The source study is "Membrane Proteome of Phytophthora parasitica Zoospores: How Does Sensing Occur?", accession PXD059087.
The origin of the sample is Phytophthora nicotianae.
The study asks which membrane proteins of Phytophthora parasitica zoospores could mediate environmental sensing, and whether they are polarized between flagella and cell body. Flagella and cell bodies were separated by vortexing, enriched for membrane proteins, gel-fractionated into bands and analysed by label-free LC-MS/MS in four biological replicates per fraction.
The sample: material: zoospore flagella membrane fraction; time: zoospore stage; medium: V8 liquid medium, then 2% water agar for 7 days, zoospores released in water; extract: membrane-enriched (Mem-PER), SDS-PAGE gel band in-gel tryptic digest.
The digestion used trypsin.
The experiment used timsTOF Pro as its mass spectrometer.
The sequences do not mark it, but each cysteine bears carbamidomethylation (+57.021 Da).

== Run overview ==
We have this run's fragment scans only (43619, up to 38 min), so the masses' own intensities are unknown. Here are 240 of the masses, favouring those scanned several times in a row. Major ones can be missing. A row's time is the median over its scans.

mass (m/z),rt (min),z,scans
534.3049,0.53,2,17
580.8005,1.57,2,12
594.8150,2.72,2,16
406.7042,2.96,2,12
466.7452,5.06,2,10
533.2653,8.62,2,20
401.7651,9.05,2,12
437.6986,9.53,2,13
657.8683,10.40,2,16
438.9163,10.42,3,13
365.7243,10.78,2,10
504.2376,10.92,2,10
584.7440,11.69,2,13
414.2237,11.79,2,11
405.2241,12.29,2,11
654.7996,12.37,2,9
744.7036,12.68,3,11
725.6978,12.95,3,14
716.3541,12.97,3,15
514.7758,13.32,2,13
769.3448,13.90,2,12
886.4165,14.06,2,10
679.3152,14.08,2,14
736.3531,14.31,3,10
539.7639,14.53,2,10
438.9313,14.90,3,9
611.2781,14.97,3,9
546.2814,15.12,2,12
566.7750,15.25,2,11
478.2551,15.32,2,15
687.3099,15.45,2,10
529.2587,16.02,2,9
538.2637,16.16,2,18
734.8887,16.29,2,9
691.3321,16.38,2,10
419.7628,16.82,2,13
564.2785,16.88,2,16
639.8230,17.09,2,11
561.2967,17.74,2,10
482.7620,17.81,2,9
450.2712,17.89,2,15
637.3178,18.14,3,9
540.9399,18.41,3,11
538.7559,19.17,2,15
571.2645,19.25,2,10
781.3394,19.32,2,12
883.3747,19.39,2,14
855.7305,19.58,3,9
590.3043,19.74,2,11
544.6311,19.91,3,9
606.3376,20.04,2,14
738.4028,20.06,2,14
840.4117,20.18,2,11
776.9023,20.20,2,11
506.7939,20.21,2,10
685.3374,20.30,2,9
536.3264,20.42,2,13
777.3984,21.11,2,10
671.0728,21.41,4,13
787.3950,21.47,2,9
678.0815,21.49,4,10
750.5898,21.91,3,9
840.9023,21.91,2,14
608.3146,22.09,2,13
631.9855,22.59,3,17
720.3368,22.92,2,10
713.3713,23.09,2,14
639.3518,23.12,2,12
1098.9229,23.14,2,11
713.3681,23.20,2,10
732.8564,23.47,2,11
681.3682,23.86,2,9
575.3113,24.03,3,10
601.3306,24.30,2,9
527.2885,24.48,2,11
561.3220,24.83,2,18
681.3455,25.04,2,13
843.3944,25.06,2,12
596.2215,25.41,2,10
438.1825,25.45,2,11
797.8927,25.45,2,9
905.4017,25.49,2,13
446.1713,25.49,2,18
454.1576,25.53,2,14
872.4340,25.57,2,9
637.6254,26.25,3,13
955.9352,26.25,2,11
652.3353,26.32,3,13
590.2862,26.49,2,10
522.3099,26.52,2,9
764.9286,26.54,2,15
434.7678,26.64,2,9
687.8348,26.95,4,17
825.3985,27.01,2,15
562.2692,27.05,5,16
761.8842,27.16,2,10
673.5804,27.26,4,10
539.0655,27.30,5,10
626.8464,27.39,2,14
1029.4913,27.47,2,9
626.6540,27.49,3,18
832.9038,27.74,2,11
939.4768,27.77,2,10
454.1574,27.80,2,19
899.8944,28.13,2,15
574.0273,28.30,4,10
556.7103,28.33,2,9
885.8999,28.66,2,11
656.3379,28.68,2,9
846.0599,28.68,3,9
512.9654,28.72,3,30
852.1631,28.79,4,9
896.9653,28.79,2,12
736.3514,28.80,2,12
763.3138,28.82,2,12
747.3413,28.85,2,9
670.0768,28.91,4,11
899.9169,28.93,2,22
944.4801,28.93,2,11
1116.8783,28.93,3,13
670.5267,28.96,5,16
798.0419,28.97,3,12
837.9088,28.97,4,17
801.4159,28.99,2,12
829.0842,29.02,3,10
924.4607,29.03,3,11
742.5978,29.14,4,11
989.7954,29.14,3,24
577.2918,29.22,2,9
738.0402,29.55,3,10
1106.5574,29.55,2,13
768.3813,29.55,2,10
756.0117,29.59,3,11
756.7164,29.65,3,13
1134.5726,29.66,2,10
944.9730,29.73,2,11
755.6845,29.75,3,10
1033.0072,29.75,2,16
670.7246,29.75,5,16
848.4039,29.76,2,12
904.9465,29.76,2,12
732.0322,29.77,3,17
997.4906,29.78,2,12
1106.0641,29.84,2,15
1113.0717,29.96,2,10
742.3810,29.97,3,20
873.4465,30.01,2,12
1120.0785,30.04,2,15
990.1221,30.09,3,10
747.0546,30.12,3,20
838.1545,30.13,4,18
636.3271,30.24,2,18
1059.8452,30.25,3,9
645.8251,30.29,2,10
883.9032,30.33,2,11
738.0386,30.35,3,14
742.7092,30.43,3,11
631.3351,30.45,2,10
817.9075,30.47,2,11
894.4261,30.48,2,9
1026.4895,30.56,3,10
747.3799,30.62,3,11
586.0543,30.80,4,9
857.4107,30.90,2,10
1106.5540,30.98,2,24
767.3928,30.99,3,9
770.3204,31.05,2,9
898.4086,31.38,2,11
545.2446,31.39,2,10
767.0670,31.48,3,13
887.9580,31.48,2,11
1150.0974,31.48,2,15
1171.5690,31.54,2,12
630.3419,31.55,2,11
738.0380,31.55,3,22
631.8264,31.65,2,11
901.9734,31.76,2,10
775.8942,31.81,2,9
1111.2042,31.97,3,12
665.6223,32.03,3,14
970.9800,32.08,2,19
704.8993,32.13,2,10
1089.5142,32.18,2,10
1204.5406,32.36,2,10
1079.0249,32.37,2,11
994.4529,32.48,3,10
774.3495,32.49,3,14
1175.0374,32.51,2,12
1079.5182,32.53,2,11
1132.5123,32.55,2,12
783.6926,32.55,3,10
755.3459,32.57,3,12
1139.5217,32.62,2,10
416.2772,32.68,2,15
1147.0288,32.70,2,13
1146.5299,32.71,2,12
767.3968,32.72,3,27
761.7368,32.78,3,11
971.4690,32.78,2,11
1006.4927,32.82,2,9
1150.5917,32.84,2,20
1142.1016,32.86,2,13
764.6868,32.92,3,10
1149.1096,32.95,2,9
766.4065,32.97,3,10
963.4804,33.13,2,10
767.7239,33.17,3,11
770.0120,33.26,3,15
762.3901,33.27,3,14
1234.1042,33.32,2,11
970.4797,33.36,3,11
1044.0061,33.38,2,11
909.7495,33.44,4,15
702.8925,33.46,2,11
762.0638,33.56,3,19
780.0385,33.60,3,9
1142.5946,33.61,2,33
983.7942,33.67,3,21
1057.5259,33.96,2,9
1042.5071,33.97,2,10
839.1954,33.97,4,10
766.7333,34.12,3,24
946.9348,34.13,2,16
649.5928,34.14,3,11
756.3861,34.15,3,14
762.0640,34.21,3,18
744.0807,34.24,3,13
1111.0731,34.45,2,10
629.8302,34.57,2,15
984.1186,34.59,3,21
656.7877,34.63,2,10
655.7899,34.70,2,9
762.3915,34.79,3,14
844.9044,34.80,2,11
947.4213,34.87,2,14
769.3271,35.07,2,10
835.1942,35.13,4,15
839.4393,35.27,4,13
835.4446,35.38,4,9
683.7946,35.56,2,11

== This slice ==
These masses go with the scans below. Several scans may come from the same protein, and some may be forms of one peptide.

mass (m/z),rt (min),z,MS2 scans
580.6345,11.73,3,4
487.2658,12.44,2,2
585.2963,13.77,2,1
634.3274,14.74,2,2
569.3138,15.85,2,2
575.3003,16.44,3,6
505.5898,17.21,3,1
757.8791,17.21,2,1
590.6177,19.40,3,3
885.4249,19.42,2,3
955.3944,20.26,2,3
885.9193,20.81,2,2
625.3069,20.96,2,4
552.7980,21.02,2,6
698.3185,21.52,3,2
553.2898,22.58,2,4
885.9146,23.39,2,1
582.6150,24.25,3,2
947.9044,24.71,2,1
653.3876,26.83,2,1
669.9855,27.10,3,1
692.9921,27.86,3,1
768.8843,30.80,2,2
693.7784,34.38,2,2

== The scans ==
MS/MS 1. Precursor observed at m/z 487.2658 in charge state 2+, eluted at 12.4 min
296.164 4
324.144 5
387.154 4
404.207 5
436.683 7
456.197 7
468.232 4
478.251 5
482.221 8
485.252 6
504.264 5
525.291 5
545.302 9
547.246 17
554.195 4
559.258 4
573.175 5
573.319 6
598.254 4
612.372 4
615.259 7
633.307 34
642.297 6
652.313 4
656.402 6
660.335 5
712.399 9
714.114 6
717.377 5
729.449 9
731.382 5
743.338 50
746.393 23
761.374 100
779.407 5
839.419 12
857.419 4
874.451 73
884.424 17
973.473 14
Ions assigned: 761.37 is y6; 874.45 is y7; 633.31 is y5; 712.40 is b6; 478.25 is p-H2O++; 504.26 is y4; 857.42 is y7-NH3; 387.15 is int(QEE)
Best candidate: VLQEELDK - fairly high, 90%
From: ethanolamine-phosphate cytidylyltransferase (AM587_10017794, A0A0W8BZD5)

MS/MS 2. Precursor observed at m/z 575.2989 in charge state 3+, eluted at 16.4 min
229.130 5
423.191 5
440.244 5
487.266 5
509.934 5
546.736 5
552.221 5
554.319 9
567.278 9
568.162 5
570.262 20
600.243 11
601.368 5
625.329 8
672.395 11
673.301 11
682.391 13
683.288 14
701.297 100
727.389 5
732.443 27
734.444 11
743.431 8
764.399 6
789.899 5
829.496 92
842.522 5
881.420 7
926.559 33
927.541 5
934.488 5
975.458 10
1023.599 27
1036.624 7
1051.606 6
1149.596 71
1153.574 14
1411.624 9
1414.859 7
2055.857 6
Ions assigned: 701.30 is b6; 829.50 is y8; 926.56 is y9; 1023.60 is y10; 732.44 is y7; 570.26 is b5; 683.29 is b6-H2O; 673.30 is a6; 601.37 is y5-NH3; 487.27 is int(PGGFK)
Best candidate: TPNQEMPPPGGFKPVK - fairly high, 90%
From: NADH dehydrogenase [ubiquinone] 1 alpha subcomplex subunit 13 (AM587_10004733, A0A0W8CWL8)

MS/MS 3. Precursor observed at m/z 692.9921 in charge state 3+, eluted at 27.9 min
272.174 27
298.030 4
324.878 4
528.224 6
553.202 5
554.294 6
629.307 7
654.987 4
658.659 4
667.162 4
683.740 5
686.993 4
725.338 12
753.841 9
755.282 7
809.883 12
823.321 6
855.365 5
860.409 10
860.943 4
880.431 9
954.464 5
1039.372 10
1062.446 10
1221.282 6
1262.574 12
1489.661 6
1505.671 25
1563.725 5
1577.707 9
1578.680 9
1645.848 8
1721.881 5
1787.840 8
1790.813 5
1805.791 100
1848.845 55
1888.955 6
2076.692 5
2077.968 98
Ions assigned: 1805.79 is b15; 1848.85 is y15; 272.17 is y2; 1505.67 is y12; 809.88 is y13++; 1262.57 is y10; 860.41 is y14++; 629.31 is b6; 686.99 is p-H2O+++
Best candidate: DIETIGWHVMQDHQDPR - fairly high, 90%
From: ABM domain-containing protein (AM587_10004532, A0A0W8DBN9)

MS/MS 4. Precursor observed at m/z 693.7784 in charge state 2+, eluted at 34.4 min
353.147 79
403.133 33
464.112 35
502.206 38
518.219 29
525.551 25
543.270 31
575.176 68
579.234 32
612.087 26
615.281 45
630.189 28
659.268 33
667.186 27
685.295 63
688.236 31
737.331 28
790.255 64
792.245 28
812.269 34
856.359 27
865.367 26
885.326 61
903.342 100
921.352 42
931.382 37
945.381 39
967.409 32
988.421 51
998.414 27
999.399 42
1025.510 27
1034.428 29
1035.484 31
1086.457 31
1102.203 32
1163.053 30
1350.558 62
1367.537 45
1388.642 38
Ions assigned: no assignments
Best candidate: no reliable match

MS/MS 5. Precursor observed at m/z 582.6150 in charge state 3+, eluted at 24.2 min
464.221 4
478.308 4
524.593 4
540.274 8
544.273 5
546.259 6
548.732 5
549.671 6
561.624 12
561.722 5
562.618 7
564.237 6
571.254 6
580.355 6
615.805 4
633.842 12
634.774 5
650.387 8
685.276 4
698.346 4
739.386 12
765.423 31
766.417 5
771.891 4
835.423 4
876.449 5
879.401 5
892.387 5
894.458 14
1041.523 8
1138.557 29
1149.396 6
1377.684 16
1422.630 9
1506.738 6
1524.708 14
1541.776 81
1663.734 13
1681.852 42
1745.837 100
Ions assigned: 1745.84 is p; 1541.78 is y13; 765.42 is y7; 1138.56 is y10; 1377.68 is y12-NH3; 894.46 is y8; 633.84 is y11++; 1041.52 is y9; 650.39 is y6; 634.77 is b11++; 548.73 is b9++; 876.45 is y8-H2O; 478.31 is y4
Best candidate: GM[+15.9949]M[+15.9949]QKPFEDATFALK - high, 99%
From: Peptidyl-prolyl cis-trans isomerase (L914_09847, W2IWS0)

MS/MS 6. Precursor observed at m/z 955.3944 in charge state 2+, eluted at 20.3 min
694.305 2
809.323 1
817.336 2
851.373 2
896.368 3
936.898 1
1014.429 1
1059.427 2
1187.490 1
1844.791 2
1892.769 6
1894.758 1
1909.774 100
Ions assigned: 896.37 is y8; 851.37 is b7; 817.34 is y14++; 1059.43 is y9; 694.31 is y6; 1187.49 is y10; 1014.43 is b8; 809.32 is y7
Best candidate: FEDLAM[+15.9949]QYSDCNSGTR - fairly high, 90%
From: Peptidyl-prolyl cis-trans isomerase (L914_09847, W2IWS0)

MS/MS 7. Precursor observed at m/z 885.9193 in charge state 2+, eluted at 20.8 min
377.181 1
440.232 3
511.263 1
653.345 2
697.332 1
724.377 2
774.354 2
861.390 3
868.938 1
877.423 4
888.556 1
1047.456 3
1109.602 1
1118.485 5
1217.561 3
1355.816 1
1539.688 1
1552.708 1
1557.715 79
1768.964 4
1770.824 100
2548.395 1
Ions assigned: 1770.82 is p; 1557.72 is y14; 1118.49 is y10; 440.23 is int(VPGW); 861.39 is y7; 1217.56 is y11; 1047.46 is y9; 724.38 is b7; 774.35 is y6; 653.35 is b6; 377.18 is y3
Best candidate: NVPGWVAGQ[+0.9840]SPYHSDR - fairly high, 90%
From: NADH dehydrogenase [ubiquinone] 1 alpha subcomplex subunit 13 (AM587_10004733, A0A0W8CWL8)

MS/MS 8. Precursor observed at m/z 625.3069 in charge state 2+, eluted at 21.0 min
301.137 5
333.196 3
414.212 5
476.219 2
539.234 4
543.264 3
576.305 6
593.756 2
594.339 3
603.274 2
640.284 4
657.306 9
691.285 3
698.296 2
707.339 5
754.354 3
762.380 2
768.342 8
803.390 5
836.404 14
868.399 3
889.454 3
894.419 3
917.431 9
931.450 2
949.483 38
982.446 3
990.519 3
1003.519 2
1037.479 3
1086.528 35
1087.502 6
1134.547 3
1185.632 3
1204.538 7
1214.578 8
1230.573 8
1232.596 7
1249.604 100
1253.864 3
Ions assigned: 1249.60 is p; 949.48 is y7; 1086.53 is y8; 836.40 is y6; 917.43 is b7; 657.31 is b5; 707.34 is y5; 301.14 is b2; 414.21 is b3; 640.28 is b5-NH3; 754.35 is b6; 543.26 is b4; 333.20 is y2; 931.45 is y7-H2O
Best candidate: YHLENPYWK - high, 99%
From: ABM domain-containing protein (AM587_10004532, A0A0W8DBN9)

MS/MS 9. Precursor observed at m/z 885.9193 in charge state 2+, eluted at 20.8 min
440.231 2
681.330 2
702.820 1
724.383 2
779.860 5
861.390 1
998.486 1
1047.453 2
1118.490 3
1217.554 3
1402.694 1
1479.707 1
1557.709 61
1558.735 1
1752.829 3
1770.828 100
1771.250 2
The same precursor as scan 7 and at about the same time. Recurring here: that scan's b7, y7, y9, y10, y11 and y14.
Ions assigned: 1770.83 is p; 1557.71 is y14; 1118.49 is y10; 1217.55 is y11; 1047.45 is y9; 440.23 is int(VPGW); 724.38 is b7; 861.39 is y7
Best candidate: NVPGWVAGQ[+0.9840]SPYHSDR - fairly high, 85%
From: NADH dehydrogenase [ubiquinone] 1 alpha subcomplex subunit 13 (AM587_10004733, A0A0W8CWL8)

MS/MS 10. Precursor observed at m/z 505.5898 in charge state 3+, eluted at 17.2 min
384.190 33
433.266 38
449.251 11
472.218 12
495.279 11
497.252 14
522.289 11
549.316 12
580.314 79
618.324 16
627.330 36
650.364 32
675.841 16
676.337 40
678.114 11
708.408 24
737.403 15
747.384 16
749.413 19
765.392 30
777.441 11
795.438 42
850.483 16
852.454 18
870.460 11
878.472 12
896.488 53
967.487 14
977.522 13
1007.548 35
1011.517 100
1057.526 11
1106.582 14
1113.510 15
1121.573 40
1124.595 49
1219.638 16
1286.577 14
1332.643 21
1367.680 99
Ions assigned: 1011.52 is y9; 1367.68 is b12; 580.31 is y5; 896.49 is y8; 1124.60 is y10; 795.44 is y7; 627.33 is y11++; 384.19 is y3; 708.41 is y6; 675.84 is b12-NH3++; 618.32 is y11-H2O++; 1106.58 is y10-H2O; 497.25 is y9-H2O++; 878.47 is y8-H2O; 777.44 is y7-H2O
Best candidate: FNELDTSKPVHVE - high, 99%
From: ABM domain-containing protein (AM587_10004532, A0A0W8DBN9)

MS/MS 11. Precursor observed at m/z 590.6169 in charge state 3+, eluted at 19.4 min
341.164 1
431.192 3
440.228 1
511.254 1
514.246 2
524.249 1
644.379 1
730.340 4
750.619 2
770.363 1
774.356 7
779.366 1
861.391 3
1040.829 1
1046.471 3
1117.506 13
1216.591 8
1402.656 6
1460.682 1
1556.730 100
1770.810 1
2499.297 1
Relative to scan 7, this peptide measures about 1.00 Da lighter. Shared peaks include scan 7's y6 and y7. Moved by the same mass: scan 7's y9 to 1046.47, y10 to 1117.51, y11 to 1216.59, y14 to 1556.73.
Ions assigned: 1556.73 is y14; 1117.51 is y10; 1216.59 is y11; 774.36 is y6; 1402.66 is y12; 730.34 is y13++; 861.39 is y7; 1046.47 is y9; 431.19 is y7++; 514.25 is y4; 341.16 is int(PGW); 440.23 is int(VPGW); 770.36 is y14-NH3++
Best candidate: NVPGWVAGQSPYHSDR - high, 99%
From: NADH dehydrogenase [ubiquinone] 1 alpha subcomplex subunit 13 (AM587_10004733, A0A0W8CWL8)

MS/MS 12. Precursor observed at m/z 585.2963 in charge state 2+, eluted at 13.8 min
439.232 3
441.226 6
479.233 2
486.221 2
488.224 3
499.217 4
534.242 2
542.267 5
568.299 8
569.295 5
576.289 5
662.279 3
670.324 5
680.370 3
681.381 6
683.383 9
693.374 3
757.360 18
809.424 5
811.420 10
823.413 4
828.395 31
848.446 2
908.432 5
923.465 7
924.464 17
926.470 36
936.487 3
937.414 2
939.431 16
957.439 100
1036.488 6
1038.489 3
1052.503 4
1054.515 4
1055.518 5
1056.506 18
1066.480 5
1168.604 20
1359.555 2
Ions assigned: 957.44 is y8; 828.40 is y7; 1056.51 is y9; 757.36 is y6; 939.43 is y8-H2O; 576.29 is p-H2O++; 542.27 is y4; 670.32 is y5; 1038.49 is y9-H2O
Best candidate: LVEASQTYMK - high, 99%
From: ABM domain-containing protein (AM587_10004532, A0A0W8DBN9)

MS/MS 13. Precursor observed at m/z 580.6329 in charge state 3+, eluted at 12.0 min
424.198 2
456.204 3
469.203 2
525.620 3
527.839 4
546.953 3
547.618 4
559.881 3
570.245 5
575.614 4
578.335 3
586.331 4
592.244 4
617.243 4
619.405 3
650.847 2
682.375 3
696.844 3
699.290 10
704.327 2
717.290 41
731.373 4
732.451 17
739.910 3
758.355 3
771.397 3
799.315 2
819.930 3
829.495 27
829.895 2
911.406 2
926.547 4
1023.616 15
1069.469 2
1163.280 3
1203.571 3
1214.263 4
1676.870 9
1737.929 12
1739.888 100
Compared with scan 2, the neutral mass is about 16.00 Da heavier. Shared peaks include that scan's y7, y8, y9 and y10. Moved by the same mass: scan 2's b6 to 717.29.
Ions assigned: 1739.89 is p; 717.29 is b6; 829.50 is y8; 732.45 is y7; 1023.62 is y10; 699.29 is b6-H2O; 570.25 is b5; 926.55 is y9; 546.95 is y15+++; 771.40 is y14++; 819.93 is y15++; 469.20 is int(PNQE); 911.41 is b8
Best candidate: TPNQEM[+15.9949]PPPGGFKPVK - fairly high, 90%
From: NADH dehydrogenase [ubiquinone] 1 alpha subcomplex subunit 13 (AM587_10004733, A0A0W8CWL8)

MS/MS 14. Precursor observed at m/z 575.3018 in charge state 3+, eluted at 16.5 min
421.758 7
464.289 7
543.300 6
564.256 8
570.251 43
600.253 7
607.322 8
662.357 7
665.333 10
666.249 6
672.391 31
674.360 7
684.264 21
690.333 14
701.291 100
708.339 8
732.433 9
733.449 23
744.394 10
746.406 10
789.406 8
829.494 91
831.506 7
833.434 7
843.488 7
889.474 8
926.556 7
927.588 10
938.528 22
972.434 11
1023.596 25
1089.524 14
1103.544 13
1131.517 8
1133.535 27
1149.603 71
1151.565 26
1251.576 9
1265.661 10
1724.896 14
The same precursor as scan 2 and at about the same time. The peaks in common include scan 2's b5, b6, y7, y8, y9 and y10.
Ions assigned: 701.29 is b6; 829.49 is y8; 570.25 is b5; 1023.60 is y10; 684.26 is b6-NH3; 1265.66 is y12-H2O; 732.43 is y7; 926.56 is y9
Best candidate: TPNQEMPPPGGFKPVK - fairly high, 90%
From: NADH dehydrogenase [ubiquinone] 1 alpha subcomplex subunit 13 (AM587_10004733, A0A0W8CWL8)

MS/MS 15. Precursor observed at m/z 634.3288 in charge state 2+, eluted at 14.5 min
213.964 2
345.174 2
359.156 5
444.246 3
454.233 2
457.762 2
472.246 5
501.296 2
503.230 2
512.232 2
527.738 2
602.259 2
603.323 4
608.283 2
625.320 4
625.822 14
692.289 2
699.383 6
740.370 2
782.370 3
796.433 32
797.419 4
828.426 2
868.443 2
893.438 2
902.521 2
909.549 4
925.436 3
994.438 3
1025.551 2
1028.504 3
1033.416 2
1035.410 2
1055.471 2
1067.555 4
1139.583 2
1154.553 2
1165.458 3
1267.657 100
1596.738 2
Ions assigned: no assignments
Best candidate: none found

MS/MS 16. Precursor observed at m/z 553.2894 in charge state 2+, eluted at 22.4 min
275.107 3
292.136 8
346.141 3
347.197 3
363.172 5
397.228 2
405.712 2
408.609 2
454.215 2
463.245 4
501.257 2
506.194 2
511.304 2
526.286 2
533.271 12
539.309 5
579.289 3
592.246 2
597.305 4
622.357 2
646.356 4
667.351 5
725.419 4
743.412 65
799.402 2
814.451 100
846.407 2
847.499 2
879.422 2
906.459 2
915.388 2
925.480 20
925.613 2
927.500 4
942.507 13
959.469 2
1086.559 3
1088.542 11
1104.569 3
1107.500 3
Ions assigned: 814.45 is y7; 743.41 is y6; 925.48 is y8-NH3; 942.51 is y8; 533.27 is y4; 292.14 is b2; 363.17 is b3; 597.31 is int(PLWAQ[+0.9840]); 463.25 is y8-NH3++; 646.36 is y5; 346.14 is b3-NH3; 275.11 is b2-NH3; 347.20 is y3; 397.23 is int(PLW); 959.47 is b8
Best candidate: YQAPLWAQ[+0.9840]K - high, 98%
From: NADH dehydrogenase [ubiquinone] 1 alpha subcomplex subunit 13 (AM587_10004733, A0A0W8CWL8)

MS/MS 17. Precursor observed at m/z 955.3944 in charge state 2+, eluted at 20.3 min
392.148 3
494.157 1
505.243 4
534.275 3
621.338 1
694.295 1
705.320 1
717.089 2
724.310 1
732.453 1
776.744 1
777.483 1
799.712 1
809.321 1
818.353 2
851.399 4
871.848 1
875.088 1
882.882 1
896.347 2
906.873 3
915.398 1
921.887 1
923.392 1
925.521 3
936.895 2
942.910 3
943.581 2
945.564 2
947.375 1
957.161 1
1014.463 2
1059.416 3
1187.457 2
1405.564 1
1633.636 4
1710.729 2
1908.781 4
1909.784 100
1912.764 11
Same precursor as scan 6 and at about the same time. Recurring here: scan 6's y6, y7 and y9.
Ions assigned: 1633.64 is y14; 1059.42 is y9; 392.15 is b3; 896.35 is y8; 1187.46 is y10; 1405.56 is y12; 809.32 is y7; 923.39 is p-CH4SO++; 694.30 is y6
Best candidate: FEDLAM[+15.9949]QYSDCNSGTR - fairly high, 90%
From: Peptidyl-prolyl cis-trans isomerase (L914_09847, W2IWS0)

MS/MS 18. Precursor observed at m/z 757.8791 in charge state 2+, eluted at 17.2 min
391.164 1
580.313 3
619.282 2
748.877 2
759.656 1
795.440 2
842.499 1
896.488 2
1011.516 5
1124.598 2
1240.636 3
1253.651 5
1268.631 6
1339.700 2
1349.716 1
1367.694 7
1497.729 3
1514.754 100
The same neutral mass as scan 10, in a different charge state and at about the same time. Shared peaks include that scan's b12, y5, y7, y8, y9 and y10.
Ions assigned: 1514.75 is p; 1367.69 is b12; 1268.63 is b11; 1011.52 is y9; 1253.65 is y11; 580.31 is y5; 1240.64 is a11; 896.49 is y8; 619.28 is b5; 1339.70 is a12; 748.88 is p-H2O++; 1124.60 is y10; 795.44 is y7; 391.16 is b3
Best candidate: FNELDTSKPVHVE - high, 99%
From: ABM domain-containing protein (AM587_10004532, A0A0W8DBN9)

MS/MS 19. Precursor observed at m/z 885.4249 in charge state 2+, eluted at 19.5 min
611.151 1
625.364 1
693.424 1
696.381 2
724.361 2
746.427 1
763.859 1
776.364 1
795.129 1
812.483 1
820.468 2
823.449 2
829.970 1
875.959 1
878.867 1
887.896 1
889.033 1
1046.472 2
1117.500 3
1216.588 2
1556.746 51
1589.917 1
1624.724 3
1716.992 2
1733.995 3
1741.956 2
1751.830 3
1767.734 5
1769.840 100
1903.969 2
Same neutral mass as scan 11, at another charge and at about the same time. The peaks in common include scan 11's y9, y10, y11 and y14.
Ions assigned: 1769.84 is p; 1556.75 is y14; 1117.50 is y10; 1046.47 is y9; 1216.59 is y11
Best candidate: NVPGWVAGQSPYHSDR - fairly high, 90%
From: NADH dehydrogenase [ubiquinone] 1 alpha subcomplex subunit 13 (AM587_10004733, A0A0W8CWL8)

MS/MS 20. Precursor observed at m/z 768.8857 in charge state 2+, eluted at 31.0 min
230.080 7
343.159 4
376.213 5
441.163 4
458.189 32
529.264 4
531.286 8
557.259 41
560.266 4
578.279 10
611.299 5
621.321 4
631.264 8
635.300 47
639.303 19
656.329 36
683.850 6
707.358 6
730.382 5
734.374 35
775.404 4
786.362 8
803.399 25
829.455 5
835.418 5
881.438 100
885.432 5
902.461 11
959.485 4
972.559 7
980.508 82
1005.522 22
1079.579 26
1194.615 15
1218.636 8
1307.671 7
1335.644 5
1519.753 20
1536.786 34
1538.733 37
Ions assigned: 881.44 is y9; 980.51 is y10; 635.30 is y7; 557.26 is b5; 656.33 is b6; 734.37 is y8; 458.19 is b4; 1079.58 is y11; 803.40 is b7; 639.30 is b6-NH3; 1194.62 is y12; 902.46 is b8; 578.28 is y6; 531.29 is y11-H2O++; 786.36 is b7-NH3; 230.08 is b2; 1307.67 is y13; 885.43 is b8-NH3; 376.21 is y4; 441.16 is b4-NH3; 775.40 is a7; 529.26 is a5; 560.27 is y6-H2O; 959.49 is b9; 343.16 is b3
Best candidate: DNLDVVFVGSDASAK - high, 99%
From: Thioredoxin domain-containing protein (L914_18881, W2I005)

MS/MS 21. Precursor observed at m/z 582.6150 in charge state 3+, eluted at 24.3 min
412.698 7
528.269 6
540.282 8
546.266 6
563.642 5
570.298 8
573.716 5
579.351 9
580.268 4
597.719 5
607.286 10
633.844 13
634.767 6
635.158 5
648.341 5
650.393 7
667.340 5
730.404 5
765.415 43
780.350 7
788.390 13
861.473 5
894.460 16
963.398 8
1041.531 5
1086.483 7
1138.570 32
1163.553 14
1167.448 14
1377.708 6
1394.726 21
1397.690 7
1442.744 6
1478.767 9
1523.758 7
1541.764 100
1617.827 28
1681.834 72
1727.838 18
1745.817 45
Same precursor as scan 5 and at about the same time. Shared peaks include that scan's b11++, y6, y7, y8, y9, y10, y11++ and y13.
Ions assigned: 1541.76 is y13; 1745.82 is p; 765.42 is y7; 1138.57 is y10; 1394.73 is y12; 894.46 is y8; 633.84 is y11++; 579.35 is y5; 963.40 is b8-H2O; 1523.76 is y13-H2O; 650.39 is y6; 634.77 is b11++; 1377.71 is y12-NH3; 1041.53 is y9
Best candidate: GM[+15.9949]M[+15.9949]QKPFEDATFALK - high, 99%
From: Peptidyl-prolyl cis-trans isomerase (L914_09847, W2IWS0)

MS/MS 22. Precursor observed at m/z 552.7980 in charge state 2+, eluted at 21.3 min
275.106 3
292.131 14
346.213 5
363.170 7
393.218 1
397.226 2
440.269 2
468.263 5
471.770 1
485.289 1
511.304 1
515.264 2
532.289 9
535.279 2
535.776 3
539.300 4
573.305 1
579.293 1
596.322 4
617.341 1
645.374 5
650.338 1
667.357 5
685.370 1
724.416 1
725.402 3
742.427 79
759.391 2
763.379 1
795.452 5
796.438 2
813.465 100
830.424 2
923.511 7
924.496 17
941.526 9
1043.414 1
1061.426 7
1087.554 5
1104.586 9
Against scan 16, this peptide measures about 0.98 Da lighter. The peaks in common include scan 16's b2 and b3. Shifted by that mass: scan 16's y3 to 346.21, y4 to 532.29, y5 to 645.37, y6 to 742.43, y7 to 813.47.
Ions assigned: 813.47 is y7; 742.43 is y6; 924.50 is y8-NH3; 292.13 is b2; 941.53 is y8; 1104.59 is p; 532.29 is y4; 363.17 is b3; 468.26 is int(APLW); 645.37 is y5; 346.21 is y3; 596.32 is int(PLWAQ); 275.11 is b2-NH3; 725.40 is y6-NH3; 796.44 is y7-NH3; 759.39 is b6; 397.23 is int(PLW); 515.26 is y4-NH3; 830.42 is b7; 573.31 is b5
Best candidate: YQAPLWAQK - high, 99%
From: NADH dehydrogenase [ubiquinone] 1 alpha subcomplex subunit 13 (AM587_10004733, A0A0W8CWL8)

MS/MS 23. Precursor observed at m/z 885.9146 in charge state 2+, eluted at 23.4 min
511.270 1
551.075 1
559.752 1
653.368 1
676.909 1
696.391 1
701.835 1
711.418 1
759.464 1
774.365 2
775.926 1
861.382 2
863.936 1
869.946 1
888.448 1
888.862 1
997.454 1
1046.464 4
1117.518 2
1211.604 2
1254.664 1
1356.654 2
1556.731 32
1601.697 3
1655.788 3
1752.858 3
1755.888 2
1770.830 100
Compared with scan 19, the neutral mass is about 0.98 Da heavier. Shared peaks include scan 19's y9, y10 and y14.
Ions assigned: 1770.83 is p; 1556.73 is y14; 1046.46 is y9; 1655.79 is y15; 1117.52 is y10; 861.38 is y7; 774.37 is y6; 511.27 is int(PGWVA); 997.45 is b10; 701.84 is y12++
Best candidate: N[+0.9840]VPGWVAGQSPYHSDR - medium, 75%; NVPGWVAGQSPYHSDR with an M+1 precursor - very low, 5%
Deamidation and a 13C precursor both add about 1 Da.
From: NADH dehydrogenase [ubiquinone] 1 alpha subcomplex subunit 13 (AM587_10004733, A0A0W8CWL8), if the peptide is right

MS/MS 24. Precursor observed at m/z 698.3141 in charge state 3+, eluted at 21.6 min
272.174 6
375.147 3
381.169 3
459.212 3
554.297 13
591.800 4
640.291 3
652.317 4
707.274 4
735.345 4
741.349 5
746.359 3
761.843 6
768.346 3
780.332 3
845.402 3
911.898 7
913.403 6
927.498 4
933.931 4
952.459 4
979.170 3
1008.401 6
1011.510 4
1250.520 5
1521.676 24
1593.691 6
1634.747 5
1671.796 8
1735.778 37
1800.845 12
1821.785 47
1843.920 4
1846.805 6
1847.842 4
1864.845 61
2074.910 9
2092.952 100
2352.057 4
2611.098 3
Compared with scan 3, this peptide measures about 15.97 Da heavier. The peaks in common include scan 3's y2. Shifted by that mass: scan 3's b15 to 1821.79, y15 to 1864.85.
Ions assigned: 2092.95 is p; 1864.85 is y15; 1821.79 is b15; 1735.78 is y14; 1521.68 is y12; 1800.85 is y15-CH4SO; 1671.80 is y14-CH4SO; 272.17 is y2; 1846.81 is y15-H2O; 1634.75 is y13; 1847.84 is y15-NH3; 952.46 is b8; 652.32 is y5; 381.17 is int(GWH); 459.21 is b4
Best candidate: DIETIGWHVM[+15.9949]QDHQDPR - medium, 80%
From: ABM domain-containing protein (AM587_10004532, A0A0W8DBN9), if the peptide is right

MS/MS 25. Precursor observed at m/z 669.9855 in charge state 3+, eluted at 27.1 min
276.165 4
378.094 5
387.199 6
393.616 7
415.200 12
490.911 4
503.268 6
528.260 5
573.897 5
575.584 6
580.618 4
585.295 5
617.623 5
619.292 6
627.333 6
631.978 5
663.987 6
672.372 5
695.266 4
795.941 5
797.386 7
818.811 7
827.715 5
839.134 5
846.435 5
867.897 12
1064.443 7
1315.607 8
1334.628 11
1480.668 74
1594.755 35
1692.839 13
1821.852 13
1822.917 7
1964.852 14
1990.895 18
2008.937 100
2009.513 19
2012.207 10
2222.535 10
Ions assigned: 1480.67 is y12; 1692.84 is y14; 1821.85 is y15; 797.39 is y13++; 663.99 is p-H2O+++; 627.33 is y5; 619.29 is y10++; 528.26 is b5; 585.30 is b6; 276.17 is y2
Best candidate: DAEVIGWHVMQDHVDTR - high, 99%
From: ABM domain-containing protein (AM587_10004532, A0A0W8DBN9)

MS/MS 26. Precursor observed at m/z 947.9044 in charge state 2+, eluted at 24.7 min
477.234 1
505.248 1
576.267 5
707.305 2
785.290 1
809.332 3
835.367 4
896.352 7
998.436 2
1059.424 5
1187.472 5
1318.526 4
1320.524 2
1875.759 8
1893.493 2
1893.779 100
Ions assigned: 1893.78 is p; 896.35 is y8; 1187.47 is y10; 1059.42 is y9; 576.27 is b5; 835.37 is b7; 1318.53 is y11; 809.33 is y7; 707.31 is b6; 998.44 is b8
Best candidate: FEDLAMQYSDCNSGTR with an M+1 precursor - fairly high, 90%
From: Peptidyl-prolyl cis-trans isomerase (L914_09847, W2IWS0)

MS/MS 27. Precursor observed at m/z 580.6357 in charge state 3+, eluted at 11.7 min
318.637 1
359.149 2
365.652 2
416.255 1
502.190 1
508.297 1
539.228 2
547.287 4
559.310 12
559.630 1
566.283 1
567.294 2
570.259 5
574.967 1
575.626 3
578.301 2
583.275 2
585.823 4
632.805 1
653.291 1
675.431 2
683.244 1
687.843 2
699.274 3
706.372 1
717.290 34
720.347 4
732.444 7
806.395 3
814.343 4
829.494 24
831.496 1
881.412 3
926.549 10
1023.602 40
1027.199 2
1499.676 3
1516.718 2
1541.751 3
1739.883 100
Same precursor as scan 13 and at about the same time. The peaks in common include that scan's b5, b6, y7, y8, y9 and y10.
Ions assigned: 1739.88 is p; 1023.60 is y10; 717.29 is b6; 829.49 is y8; 926.55 is y9; 732.44 is y7; 570.26 is b5; 814.34 is b7; 585.82 is y11++; 699.27 is b6-H2O; 653.29 is b6-CH4SO
Best candidate: TPNQEM[+15.9949]PPPGGFKPVK - fairly high, 90%
From: NADH dehydrogenase [ubiquinone] 1 alpha subcomplex subunit 13 (AM587_10004733, A0A0W8CWL8)

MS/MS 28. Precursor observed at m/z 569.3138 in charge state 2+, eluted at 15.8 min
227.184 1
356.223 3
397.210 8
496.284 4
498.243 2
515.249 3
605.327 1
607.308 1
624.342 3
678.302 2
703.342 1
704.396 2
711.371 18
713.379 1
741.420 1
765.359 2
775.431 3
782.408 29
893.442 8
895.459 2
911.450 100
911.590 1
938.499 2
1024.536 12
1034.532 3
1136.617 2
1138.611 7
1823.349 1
Ions assigned: 911.45 is y8; 782.41 is y7; 711.37 is y6; 1024.54 is y9; 397.21 is y3; 893.44 is y8-H2O; 496.28 is y4; 624.34 is y5; 356.22 is b3; 741.42 is b7; 607.31 is y5-NH3
Best candidate: LIEASQVYSK - high, 99%
From: ABM domain-containing protein (AM587_10004532, A0A0W8DBN9)

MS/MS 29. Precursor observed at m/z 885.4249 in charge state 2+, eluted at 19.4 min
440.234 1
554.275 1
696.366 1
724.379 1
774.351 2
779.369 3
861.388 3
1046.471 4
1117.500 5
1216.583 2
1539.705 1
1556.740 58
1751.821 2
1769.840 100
The same precursor as scan 19 and at about the same time. The peaks in common include scan 19's y9, y10, y11 and y14.
Ions assigned: 1769.84 is p; 1556.74 is y14; 1117.50 is y10; 1046.47 is y9; 861.39 is y7; 1216.58 is y11; 774.35 is y6; 1539.71 is y14-NH3; 554.28 is b5; 724.38 is b7; 440.23 is int(VPGW)
Best candidate: NVPGWVAGQSPYHSDR - fairly high, 90%
From: NADH dehydrogenase [ubiquinone] 1 alpha subcomplex subunit 13 (AM587_10004733, A0A0W8CWL8)

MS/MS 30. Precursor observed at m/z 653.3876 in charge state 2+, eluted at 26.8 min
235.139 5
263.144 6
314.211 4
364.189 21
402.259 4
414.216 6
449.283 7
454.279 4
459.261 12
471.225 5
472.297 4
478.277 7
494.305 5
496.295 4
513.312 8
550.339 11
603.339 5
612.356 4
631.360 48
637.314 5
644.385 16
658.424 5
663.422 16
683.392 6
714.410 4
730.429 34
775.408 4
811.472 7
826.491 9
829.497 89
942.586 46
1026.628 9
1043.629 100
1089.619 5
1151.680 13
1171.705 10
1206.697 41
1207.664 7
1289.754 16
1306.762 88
Ions assigned: 1043.63 is y9; 829.50 is y7; 631.36 is y5; 942.59 is y8; 1206.70 is y10; 730.43 is y6; 364.19 is b3; 644.39 is p-H2O++; 459.26 is b4-H2O; 513.31 is y9-H2O++; 414.22 is int(HLY); 263.14 is b2; 494.31 is y4; 314.21 is int(TIV); 454.28 is b8-H2O++
Best candidate: VYTIVVHLYAK - high, 99%
From: ABM domain-containing protein (AM587_10004532, A0A0W8DBN9)

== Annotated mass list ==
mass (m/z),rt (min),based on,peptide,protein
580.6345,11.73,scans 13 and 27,TPNQEM[+15.9949]PPPGGFKPVK,NADH dehydrogenase [ubiquinone] 1 alpha subcomplex subunit 13 (A0A0W8CWL8)
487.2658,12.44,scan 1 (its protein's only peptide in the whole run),VLQEELDK,ethanolamine-phosphate cytidylyltransferase (A0A0W8BZD5) (rests on one peptide)
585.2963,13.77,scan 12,LVEASQTYMK,ABM domain-containing protein (A0A0W8DBN9)
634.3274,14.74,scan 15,unknown,-
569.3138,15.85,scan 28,LIEASQVYSK,ABM domain-containing protein (A0A0W8DBN9)
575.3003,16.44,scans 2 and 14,TPNQEMPPPGGFKPVK,NADH dehydrogenase [ubiquinone] 1 alpha subcomplex subunit 13 (A0A0W8CWL8)
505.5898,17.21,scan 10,FNELDTSKPVHVE,ABM domain-containing protein (A0A0W8DBN9)
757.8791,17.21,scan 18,FNELDTSKPVHVE,ABM domain-containing protein (A0A0W8DBN9)
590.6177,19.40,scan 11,NVPGWVAGQSPYHSDR,NADH dehydrogenase [ubiquinone] 1 alpha subcomplex subunit 13 (A0A0W8CWL8)
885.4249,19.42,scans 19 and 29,NVPGWVAGQSPYHSDR,NADH dehydrogenase [ubiquinone] 1 alpha subcomplex subunit 13 (A0A0W8CWL8)
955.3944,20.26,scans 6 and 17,FEDLAM[+15.9949]QYSDCNSGTR,Peptidyl-prolyl cis-trans isomerase (W2IWS0)
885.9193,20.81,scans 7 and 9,NVPGWVAGQ[+0.9840]SPYHSDR,NADH dehydrogenase [ubiquinone] 1 alpha subcomplex subunit 13 (A0A0W8CWL8)
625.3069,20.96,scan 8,YHLENPYWK,ABM domain-containing protein (A0A0W8DBN9)
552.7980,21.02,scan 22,YQAPLWAQK,NADH dehydrogenase [ubiquinone] 1 alpha subcomplex subunit 13 (A0A0W8CWL8)
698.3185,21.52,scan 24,DIETIGWHVM[+15.9949]QDHQDPR (uncertain),"ABM domain-containing protein (A0A0W8DBN9), if the peptide is right"
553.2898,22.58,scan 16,YQAPLWAQ[+0.9840]K,NADH dehydrogenase [ubiquinone] 1 alpha subcomplex subunit 13 (A0A0W8CWL8)
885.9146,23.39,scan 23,N[+0.9840]VPGWVAGQSPYHSDR (uncertain),"NADH dehydrogenase [ubiquinone] 1 alpha subcomplex subunit 13 (A0A0W8CWL8), if the peptide is right"
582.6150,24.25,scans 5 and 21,GM[+15.9949]M[+15.9949]QKPFEDATFALK,Peptidyl-prolyl cis-trans isomerase (W2IWS0)
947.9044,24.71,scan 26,FEDLAMQYSDCNSGTR with an M+1 precursor,Peptidyl-prolyl cis-trans isomerase (W2IWS0)
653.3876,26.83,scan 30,VYTIVVHLYAK,ABM domain-containing protein (A0A0W8DBN9)
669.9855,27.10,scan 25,DAEVIGWHVMQDHVDTR,ABM domain-containing protein (A0A0W8DBN9)
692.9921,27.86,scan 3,DIETIGWHVMQDHQDPR,ABM domain-containing protein (A0A0W8DBN9)
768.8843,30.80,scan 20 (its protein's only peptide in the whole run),DNLDVVFVGSDASAK,Thioredoxin domain-containing protein (W2I005) (rests on one peptide)
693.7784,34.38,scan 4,unknown,-

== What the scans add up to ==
- Scans 2, 7, 9, 11, 13, 14, 16, 19, 22, 27 and 29: 3 peptides of NADH dehydrogenase [ubiquinone] 1 alpha subcomplex subunit 13 (AM587_10004733, A0A0W8CWL8). These scans cover residues 8-23 and 104-128 of its 129 residues. Scan 23 may belong here too.
- Scans 3, 8, 10, 12, 18, 25, 28 and 30: 7 peptides of ABM domain-containing protein (AM587_10004532, A0A0W8DBN9). These scans cover residues 2-12, 25-51, 67-75, 142-168 and 211-223 of its 223 residues. Scan 24 may belong here too.
- Scans 5, 6, 17, 21 and 26: 2 peptides of Peptidyl-prolyl cis-trans isomerase (L914_09847, W2IWS0). These scans cover residues 53-68 and 78-92 of its 113 residues.